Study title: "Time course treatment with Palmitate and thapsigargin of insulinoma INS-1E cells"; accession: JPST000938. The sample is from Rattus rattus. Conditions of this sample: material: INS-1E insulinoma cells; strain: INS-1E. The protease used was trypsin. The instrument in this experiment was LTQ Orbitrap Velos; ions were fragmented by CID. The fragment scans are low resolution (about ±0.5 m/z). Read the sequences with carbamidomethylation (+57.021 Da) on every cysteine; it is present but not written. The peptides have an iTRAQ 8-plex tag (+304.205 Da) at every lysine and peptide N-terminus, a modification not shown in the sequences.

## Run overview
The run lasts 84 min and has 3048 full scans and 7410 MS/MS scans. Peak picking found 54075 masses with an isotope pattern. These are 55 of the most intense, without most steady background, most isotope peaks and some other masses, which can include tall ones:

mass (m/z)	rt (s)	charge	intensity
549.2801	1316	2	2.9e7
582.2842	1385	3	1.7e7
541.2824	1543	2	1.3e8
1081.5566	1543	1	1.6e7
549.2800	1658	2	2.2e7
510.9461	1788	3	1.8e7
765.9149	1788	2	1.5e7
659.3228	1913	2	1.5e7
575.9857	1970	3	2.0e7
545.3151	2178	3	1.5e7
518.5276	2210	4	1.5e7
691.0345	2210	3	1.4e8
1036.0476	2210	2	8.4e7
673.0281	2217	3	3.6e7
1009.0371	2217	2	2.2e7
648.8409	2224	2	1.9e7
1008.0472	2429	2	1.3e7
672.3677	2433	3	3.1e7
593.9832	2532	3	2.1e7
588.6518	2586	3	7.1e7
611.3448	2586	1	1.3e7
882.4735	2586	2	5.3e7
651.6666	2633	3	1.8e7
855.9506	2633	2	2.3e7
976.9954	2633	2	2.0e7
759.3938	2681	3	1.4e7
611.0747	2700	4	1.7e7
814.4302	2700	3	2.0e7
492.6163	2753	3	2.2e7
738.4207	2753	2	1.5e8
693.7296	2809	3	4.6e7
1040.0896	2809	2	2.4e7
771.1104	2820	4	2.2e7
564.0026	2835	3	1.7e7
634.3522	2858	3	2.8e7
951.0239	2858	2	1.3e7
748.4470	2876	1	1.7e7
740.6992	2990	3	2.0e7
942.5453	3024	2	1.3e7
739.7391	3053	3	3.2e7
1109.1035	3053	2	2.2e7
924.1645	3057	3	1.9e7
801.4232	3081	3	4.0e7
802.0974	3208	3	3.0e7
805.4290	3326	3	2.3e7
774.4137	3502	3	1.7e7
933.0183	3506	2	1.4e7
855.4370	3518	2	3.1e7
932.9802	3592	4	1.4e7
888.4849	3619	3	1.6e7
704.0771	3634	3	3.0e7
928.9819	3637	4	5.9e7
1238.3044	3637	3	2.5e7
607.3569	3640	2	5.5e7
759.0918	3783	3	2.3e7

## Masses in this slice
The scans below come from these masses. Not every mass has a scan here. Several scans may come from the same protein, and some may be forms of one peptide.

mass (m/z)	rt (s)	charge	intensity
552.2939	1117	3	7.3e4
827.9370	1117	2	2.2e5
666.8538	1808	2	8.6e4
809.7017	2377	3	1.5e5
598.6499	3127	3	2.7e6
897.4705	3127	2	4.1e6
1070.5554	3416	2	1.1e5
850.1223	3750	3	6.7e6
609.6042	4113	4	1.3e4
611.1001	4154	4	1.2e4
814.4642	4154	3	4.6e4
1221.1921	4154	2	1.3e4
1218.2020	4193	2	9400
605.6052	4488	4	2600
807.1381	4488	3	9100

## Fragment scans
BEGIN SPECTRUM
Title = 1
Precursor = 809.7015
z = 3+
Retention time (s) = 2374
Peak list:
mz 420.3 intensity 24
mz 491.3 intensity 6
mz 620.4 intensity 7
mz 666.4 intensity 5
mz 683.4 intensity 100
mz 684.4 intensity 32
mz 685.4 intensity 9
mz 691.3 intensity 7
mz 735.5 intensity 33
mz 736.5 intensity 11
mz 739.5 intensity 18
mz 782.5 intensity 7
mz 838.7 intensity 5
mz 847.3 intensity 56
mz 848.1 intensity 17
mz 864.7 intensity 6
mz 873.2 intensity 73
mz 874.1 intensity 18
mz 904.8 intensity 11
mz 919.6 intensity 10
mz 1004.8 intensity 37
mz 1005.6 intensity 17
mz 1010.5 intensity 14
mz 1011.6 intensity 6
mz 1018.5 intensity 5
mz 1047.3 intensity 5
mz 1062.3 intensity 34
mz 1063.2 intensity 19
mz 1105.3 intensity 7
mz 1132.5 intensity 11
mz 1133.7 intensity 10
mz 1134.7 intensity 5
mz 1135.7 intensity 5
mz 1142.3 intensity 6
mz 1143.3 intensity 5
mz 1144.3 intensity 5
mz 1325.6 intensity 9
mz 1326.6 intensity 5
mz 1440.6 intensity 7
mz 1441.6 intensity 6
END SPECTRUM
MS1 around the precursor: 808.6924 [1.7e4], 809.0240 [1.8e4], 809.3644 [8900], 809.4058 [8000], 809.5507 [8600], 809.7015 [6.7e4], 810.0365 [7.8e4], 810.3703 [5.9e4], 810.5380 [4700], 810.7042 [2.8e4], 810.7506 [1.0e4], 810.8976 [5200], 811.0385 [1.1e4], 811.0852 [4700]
Possible peptides:
- DAEDAIYGRNGYDYGQCR - very strong
Fragment annotation: 683.4 is y5, 873.2 is b13^2+, 847.3 is y14^2+, 1004.8 is y17^2+, 735.5 is b4, 684.4 is y5 iso1, 420.3 is b1, 736.5 is b4 iso1, 904.8 is y15^2+, 1132.5 is y9, 919.6 is b6, 620.4 is b3, 491.3 is b2, 1018.5 is y8, 666.4 is y5-17, 1047.3 is b16^2+

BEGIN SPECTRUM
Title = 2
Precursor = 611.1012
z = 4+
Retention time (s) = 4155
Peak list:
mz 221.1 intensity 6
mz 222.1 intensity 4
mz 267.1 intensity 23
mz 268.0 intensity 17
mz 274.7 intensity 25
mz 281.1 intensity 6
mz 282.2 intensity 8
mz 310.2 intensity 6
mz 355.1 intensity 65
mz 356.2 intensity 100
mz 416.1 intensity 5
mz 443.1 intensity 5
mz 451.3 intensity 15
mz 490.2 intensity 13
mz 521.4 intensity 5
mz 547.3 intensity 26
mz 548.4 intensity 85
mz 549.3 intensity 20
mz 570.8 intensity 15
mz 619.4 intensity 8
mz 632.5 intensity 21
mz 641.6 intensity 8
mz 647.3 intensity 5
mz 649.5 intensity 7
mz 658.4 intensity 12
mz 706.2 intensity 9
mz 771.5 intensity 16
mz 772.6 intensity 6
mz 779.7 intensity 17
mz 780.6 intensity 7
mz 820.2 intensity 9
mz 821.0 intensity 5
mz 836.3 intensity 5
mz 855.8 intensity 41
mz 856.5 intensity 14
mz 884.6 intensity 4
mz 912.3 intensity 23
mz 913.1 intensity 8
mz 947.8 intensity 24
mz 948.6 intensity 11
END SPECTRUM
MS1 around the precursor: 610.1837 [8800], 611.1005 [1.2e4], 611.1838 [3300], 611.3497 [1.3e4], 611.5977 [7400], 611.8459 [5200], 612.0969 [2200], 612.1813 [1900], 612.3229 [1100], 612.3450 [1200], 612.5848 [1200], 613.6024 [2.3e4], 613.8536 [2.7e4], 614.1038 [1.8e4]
Possible peptides:
- NAPAIIFIDELDAIAPK + a sodium ion in place of a proton (+21.982 Da) (site open) - strong
Fragment annotation: 548.4 is y2, 855.8 is b13^2+, 274.7 is y2^2+, 947.8 is b15^2+, 912.3 is b14^2+, 632.5 is b9-18^2+, 549.3 is y2 iso1, 779.7 is y11^2+, 771.5 is b5, 451.3 is y1, 490.2 is b2, 658.4 is b4, 820.2 is b12^2+, 706.2 is y10^2+ or b10^2+, 619.4 is y3, 641.6 is b9^2+, 649.5 is y9^2+, 772.6 is b5 iso1, 310.2 is y3^2+, 836.3 is y12^2+, 884.6 is b6

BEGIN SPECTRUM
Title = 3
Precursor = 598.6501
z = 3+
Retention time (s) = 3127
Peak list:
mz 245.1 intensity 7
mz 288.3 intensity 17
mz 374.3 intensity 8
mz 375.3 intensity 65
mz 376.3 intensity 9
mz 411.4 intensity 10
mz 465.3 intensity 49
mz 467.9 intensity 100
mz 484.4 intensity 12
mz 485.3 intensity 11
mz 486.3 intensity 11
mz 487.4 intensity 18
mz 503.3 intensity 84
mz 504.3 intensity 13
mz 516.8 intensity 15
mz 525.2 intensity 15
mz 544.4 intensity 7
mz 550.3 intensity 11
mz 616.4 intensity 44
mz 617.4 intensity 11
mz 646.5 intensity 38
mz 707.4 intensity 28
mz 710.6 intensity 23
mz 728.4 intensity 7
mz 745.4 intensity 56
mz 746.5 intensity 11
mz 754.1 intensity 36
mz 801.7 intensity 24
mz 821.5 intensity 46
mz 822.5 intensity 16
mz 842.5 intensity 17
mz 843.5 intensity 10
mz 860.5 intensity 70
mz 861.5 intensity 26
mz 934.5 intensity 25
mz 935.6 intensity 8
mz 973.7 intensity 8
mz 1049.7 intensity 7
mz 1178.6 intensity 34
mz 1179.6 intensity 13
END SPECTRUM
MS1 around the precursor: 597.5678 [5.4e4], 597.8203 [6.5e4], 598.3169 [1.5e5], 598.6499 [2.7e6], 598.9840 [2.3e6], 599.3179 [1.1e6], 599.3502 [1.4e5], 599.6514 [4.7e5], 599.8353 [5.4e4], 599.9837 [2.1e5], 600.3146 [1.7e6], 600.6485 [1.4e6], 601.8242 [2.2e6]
Possible peptides:
- CIENLDELQSLR - very strong
Fragment annotation: 467.9 is b5^2+, 503.3 is y4, 860.5 is y7, 375.3 is y3, 745.4 is y6, 465.3 is b1, 821.5 is b4, 616.4 is y5, 646.5 is b8^2+, 754.1 is b10^2+, 1178.6 is b7, 707.4 is b3, 861.5 is y7 iso1, 934.5 is b5, 801.7 is b11-18^2+, 710.6 is b9^2+, 487.4 is y8^2+, 842.5 is y7-18, 288.3 is y2, 822.5 is b4 iso1, 525.2 is b6^2+, 1179.6 is b7 iso1, 504.3 is y4 iso1, 746.5 is y6 iso1, 617.4 is y5 iso1, 550.3 is a2, 843.5 is y7-18 iso1, 411.4 is b4^2+, 376.3 is y3 iso1, 935.6 is b5 iso1, 973.7 is y8, 1049.7 is b6, 544.4 is y9^2+, 728.4 is y6-17

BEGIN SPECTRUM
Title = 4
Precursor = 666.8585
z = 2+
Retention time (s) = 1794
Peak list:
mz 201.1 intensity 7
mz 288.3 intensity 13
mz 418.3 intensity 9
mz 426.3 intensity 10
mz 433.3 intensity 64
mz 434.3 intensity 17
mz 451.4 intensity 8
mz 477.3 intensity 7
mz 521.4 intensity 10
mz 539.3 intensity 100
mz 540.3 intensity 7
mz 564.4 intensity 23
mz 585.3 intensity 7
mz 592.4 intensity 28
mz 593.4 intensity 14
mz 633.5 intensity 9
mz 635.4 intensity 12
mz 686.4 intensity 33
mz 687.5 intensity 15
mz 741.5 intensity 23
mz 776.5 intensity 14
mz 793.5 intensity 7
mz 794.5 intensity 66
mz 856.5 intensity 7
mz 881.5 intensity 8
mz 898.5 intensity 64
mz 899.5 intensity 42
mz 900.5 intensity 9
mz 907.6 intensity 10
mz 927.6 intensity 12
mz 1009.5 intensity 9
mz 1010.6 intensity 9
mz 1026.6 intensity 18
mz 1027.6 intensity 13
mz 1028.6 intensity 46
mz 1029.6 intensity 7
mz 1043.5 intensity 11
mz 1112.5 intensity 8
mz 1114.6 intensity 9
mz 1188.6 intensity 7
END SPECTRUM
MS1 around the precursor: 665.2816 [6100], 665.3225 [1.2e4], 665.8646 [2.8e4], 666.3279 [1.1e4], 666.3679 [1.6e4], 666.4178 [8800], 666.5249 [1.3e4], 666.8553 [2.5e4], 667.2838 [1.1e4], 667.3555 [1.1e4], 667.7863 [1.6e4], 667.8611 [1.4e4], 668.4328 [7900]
Possible peptides:
- TADSDLPGPR - moderate
Fragment annotation: 539.3 is y5, 794.5 is b5, 592.4 is b3, 741.5 is y7, 564.4 is a3, 593.4 is b3 iso1, 776.5 is b5-18, 927.6 is y9, 1043.5 is b8-18, 426.3 is y4, 521.4 is y5-18, 907.6 is b6, 856.5 is y8, 540.3 is y5 iso1, 477.3 is b2

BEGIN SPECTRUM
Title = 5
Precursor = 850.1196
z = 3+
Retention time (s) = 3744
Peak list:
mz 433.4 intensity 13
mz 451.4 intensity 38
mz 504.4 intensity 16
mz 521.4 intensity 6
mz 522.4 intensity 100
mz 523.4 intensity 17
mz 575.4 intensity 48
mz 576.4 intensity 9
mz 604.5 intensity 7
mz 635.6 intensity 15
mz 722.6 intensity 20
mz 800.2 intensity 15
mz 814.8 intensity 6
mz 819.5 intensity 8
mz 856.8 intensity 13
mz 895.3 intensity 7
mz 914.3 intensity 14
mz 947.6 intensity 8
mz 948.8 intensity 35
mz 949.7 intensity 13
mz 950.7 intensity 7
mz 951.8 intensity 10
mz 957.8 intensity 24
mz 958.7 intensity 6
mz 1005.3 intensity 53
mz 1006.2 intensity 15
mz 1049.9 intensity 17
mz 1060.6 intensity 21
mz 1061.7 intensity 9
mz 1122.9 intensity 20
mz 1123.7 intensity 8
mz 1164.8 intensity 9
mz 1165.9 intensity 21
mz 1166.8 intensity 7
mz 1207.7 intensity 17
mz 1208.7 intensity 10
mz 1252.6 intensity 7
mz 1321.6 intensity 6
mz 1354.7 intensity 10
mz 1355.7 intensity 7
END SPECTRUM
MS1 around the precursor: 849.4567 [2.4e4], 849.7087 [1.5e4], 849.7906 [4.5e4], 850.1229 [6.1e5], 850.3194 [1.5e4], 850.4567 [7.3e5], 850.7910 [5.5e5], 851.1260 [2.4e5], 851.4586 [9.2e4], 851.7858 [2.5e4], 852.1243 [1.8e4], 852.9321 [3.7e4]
Possible peptides:
- QAAP(+15.99)CVLFFDELDSIAK - moderate
Fragment annotation: 522.4 is y2, 1005.3 is b15-18^2+, 575.4 is b3, 451.4 is y1, 948.8 is b14-18^2+, 957.8 is b14^2+, 1060.6 is b7, 722.6 is y4, 523.4 is y2 iso1, 1207.7 is b8, 1049.9 is b16^2+ or y16-18^2+, 504.4 is b2, 635.6 is y3, 800.2 is b11^2+, 914.3 is b13^2+, 856.8 is b12^2+, 433.4 is b1 or y1-18, 1208.7 is b8 iso1, 1354.7 is b9, 576.4 is b3 iso1, 819.5 is y5-18, 947.6 is b6, 604.5 is b8^2+, 1355.7 is b9 iso1

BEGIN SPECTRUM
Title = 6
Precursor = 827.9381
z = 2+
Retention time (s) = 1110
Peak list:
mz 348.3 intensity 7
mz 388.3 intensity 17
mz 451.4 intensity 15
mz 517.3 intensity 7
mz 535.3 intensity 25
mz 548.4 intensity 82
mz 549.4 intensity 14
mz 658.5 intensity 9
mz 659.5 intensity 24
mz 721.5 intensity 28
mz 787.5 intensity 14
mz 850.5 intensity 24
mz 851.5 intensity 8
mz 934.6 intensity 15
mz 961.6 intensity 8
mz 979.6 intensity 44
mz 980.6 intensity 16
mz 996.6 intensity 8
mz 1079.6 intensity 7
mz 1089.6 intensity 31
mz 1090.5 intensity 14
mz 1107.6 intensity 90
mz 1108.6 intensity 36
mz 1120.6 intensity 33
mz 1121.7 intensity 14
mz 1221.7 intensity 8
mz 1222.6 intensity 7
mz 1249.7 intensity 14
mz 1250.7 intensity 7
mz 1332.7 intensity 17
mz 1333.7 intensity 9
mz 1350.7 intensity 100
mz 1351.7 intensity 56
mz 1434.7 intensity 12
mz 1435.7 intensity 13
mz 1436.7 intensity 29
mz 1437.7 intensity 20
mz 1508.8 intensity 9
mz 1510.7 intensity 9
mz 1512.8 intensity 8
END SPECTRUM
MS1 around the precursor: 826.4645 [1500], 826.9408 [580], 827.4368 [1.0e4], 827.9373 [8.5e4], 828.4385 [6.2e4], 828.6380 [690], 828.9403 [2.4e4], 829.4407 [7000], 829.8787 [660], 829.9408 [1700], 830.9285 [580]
Possible peptides:
- TEGEEEQPK - very strong
Fragment annotation: 1107.6 is b7, 548.4 is y2, 979.6 is b6, 1108.6 is b7 iso1, 1120.6 is y7, 1089.6 is b7-18, 721.5 is b4, 535.3 is b2, 850.5 is b5, 659.5 is y3-17, 980.6 is b6 iso1, 934.6 is y5, 451.4 is y1, 787.5 is y4-18, 549.4 is y2 iso1, 1121.7 is y7 iso1, 1249.7 is y8, 658.5 is y3-18, 961.6 is b6-18, 851.5 is b5 iso1, 1250.7 is y8 iso1, 1079.6 is a7, 517.3 is b2-18

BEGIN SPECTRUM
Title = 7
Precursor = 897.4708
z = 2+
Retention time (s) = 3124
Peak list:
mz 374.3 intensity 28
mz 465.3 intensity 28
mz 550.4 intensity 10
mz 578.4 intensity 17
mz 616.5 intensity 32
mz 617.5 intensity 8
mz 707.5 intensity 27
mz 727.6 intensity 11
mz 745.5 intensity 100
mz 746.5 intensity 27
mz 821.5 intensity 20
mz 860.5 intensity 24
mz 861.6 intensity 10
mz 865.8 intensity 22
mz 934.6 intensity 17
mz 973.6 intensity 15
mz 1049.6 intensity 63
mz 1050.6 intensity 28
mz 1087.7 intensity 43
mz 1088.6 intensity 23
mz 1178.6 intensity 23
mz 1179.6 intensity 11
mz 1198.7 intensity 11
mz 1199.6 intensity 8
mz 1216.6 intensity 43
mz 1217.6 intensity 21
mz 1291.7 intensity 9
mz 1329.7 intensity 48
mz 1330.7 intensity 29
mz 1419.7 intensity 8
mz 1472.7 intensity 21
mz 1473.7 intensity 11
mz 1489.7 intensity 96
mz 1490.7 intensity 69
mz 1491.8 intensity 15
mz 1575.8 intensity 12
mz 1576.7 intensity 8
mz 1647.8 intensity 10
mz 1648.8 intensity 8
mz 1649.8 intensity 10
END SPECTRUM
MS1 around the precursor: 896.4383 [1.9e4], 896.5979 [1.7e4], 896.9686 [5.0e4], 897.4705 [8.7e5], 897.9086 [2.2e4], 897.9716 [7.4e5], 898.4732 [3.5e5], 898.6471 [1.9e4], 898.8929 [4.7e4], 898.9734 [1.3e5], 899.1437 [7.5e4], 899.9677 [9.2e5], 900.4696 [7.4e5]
Same neutral mass as scan 3, at another charge and at about the same time. The peaks in common include that scan's b4, b5, b6, b7, y5, y6, y7 and y8.
Possible peptides:
- CIENLDELQSLR - very strong
Fragment annotation: 745.5 is y6, 1489.7 is b10-17, 1490.7 is b10-17 iso1, 1049.6 is b6, 1329.7 is y11, 1087.7 is y9, 1216.6 is y10, 616.5 is y5, 1330.7 is y11 iso1, 1050.6 is b6 iso1, 465.3 is b1, 746.5 is y6 iso1, 707.5 is b3, 860.5 is y7, 1178.6 is b7, 1088.6 is y9 iso1, 1217.6 is y10 iso1, 821.5 is b4, 578.4 is b2, 934.6 is b5, 973.6 is y8, 727.6 is y6-18, 1179.6 is b7 iso1, 1198.7 is y10-18, 550.4 is a2, 861.6 is y7 iso1, 1291.7 is b8, 1419.7 is b9, 617.5 is y5 iso1

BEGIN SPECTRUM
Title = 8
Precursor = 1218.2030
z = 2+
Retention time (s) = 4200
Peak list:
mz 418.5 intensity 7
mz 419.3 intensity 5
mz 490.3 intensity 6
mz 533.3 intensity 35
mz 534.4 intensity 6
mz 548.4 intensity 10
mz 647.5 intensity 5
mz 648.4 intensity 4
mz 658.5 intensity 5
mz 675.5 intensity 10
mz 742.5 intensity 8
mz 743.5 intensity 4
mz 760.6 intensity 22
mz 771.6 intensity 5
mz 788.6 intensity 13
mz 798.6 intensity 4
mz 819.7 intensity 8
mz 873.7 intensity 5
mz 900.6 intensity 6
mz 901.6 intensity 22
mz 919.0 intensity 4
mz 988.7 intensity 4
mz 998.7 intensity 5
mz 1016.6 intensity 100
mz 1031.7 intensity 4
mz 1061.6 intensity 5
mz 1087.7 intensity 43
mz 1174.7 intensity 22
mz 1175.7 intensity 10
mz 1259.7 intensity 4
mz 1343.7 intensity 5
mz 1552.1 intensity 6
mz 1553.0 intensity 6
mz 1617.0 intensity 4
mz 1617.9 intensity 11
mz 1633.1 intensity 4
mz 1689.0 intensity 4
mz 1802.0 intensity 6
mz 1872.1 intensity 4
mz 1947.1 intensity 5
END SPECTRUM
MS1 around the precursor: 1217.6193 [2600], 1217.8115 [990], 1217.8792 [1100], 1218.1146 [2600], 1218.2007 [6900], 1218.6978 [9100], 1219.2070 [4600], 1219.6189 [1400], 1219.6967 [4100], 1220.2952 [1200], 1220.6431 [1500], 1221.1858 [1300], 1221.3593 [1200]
Possible peptides:
- NAPAIIFIDELDAIAP(+15.99)K - very weak
Fragment annotation: 819.7 is y5, 490.3 is b2, 1553.0 is y11 iso1, 1552.1 is y11, 771.6 is b5, 658.5 is b4, 1617.0 is b12, 1031.7 is b7, 1259.7 is b9, 1872.1 is b15

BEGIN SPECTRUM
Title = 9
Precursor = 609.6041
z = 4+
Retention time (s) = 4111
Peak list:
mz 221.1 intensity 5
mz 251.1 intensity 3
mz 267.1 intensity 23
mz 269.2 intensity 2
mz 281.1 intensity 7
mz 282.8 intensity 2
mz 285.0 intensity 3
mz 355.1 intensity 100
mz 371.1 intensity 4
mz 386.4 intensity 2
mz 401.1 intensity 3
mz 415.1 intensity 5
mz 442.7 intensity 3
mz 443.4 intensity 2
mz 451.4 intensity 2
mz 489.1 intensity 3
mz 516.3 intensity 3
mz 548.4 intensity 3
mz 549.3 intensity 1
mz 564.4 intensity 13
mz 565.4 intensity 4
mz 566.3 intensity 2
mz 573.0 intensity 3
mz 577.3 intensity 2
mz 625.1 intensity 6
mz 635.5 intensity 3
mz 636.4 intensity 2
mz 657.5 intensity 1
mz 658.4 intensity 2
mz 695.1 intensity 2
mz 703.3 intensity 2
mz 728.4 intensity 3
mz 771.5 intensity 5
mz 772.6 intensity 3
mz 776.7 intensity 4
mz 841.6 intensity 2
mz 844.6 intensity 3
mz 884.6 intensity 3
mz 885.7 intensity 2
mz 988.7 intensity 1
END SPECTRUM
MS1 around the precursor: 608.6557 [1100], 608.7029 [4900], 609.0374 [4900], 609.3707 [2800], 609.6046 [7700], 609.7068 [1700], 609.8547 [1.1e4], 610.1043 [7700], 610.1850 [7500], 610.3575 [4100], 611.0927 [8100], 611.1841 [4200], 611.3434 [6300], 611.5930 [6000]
Possible peptides:
- NAPAIIFIDELDAIAP(+15.99)K - weak
Fragment annotation: 564.4 is y2, 771.5 is b5, 565.4 is y2 iso1, 635.5 is y3, 884.6 is b6, 573.0 is b8^2+, 844.6 is b13^2+, 772.6 is b5 iso1, 658.4 is b4, 282.8 is y2^2+, 885.7 is b6 iso1, 636.4 is y3 iso1

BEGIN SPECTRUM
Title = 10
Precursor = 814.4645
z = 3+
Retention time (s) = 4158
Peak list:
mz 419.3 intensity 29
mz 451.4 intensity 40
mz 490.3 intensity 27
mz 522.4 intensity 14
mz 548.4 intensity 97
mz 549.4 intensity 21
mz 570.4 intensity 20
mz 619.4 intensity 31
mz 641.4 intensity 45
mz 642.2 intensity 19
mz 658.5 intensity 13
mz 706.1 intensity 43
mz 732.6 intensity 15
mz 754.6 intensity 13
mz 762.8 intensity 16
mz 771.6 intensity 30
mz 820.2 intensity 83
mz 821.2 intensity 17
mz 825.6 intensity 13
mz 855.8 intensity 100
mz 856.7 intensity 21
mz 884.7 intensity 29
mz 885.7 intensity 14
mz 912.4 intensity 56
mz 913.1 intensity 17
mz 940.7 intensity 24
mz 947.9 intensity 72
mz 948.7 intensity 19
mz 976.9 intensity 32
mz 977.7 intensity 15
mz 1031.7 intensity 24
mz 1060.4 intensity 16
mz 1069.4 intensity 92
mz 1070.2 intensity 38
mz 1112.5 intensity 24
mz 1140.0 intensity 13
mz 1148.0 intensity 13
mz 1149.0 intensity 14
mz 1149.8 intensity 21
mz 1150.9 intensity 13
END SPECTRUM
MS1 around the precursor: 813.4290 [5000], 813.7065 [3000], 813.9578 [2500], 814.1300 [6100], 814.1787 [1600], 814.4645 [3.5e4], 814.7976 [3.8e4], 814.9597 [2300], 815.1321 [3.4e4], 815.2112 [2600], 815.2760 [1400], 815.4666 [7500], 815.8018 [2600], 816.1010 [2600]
Possible peptides: none found

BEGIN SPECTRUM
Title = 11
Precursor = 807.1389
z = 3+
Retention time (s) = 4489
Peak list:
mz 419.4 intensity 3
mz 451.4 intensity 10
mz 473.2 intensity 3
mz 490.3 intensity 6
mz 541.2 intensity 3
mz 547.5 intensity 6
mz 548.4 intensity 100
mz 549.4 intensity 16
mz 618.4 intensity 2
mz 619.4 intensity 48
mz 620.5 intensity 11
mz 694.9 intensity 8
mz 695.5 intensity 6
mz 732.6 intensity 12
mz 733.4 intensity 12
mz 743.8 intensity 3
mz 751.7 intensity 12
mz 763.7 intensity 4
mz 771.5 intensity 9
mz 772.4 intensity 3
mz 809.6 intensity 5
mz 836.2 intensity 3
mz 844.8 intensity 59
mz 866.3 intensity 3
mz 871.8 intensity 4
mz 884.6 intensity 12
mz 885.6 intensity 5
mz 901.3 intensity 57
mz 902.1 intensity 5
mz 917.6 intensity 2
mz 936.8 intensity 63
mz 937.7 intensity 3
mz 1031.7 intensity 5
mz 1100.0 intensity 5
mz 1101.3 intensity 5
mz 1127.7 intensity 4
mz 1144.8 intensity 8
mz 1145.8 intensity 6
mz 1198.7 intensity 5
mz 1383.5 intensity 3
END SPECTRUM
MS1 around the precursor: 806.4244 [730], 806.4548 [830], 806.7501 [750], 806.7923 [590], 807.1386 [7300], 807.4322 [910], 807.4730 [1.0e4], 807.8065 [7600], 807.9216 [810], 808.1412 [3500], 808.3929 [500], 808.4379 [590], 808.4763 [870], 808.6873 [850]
Against scan 2, the neutral mass is about 21.98 Da lighter. Recurring here: scan 2's b2, b5, b6, y1, y2 and y3. Moved by the same mass, divided by the ion's charge: that scan's b13^2+ to 844.8, b14^2+ to 901.3, b15^2+ to 936.8.
Possible peptides:
- NAPAIIFIDELDAIAPK - very strong
Fragment annotation: 548.4 is y2, 936.8 is b15^2+, 844.8 is b13^2+, 901.3 is b14^2+, 619.4 is y3, 549.4 is y2 iso1, 732.6 is y4, 751.7 is b11^2+, 884.6 is b6, 620.5 is y3 iso1, 451.4 is y1, 771.5 is b5, 1144.8 is b8, 490.3 is b2, 1145.8 is b8 iso1, 885.6 is b6 iso1, 1127.7 is b8-17, 419.4 is b1, 772.4 is b5 iso1, 473.2 is b2-17

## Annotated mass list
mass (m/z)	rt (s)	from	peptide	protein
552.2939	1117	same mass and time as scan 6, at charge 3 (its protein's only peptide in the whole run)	TEGEEEQPK	Rp2 (rests on one peptide)
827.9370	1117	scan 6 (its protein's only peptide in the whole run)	TEGEEEQPK	Rp2 (rests on one peptide)
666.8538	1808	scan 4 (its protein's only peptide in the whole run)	TADSDLPGPR (uncertain)	Npat, if the peptide is right (rests on one peptide)
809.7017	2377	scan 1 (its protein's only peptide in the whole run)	DAEDAIYGRNGYDYGQCR	Srsf9 (rests on one peptide)
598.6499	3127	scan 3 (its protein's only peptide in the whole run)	CIENLDELQSLR	Ppp1r7 (rests on one peptide)
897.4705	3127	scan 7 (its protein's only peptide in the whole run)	CIENLDELQSLR	Ppp1r7 (rests on one peptide)
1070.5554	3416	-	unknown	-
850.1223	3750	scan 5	QAAP(+15.99)CVLFFDELDSIAK (uncertain)	Vcp, if the peptide is right
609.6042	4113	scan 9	NAPAIIFIDELDAIAP(+15.99)K (only a guess)	Vcp, if the peptide is right
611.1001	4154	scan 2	NAPAIIFIDELDAIAPK, carrying a sodium ion in place of a proton (+21.982 Da) at an undetermined site	Vcp
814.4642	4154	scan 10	unknown	-
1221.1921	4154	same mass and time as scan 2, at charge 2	NAPAIIFIDELDAIAPK plus a sodium ion in place of a proton (+21.982 Da), site not determined	Vcp
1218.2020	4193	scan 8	NAPAIIFIDELDAIAP(+15.99)K (only a guess)	Vcp, if the peptide is right
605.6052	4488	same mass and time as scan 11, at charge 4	NAPAIIFIDELDAIAPK	Vcp
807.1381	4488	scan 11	NAPAIIFIDELDAIAPK	Vcp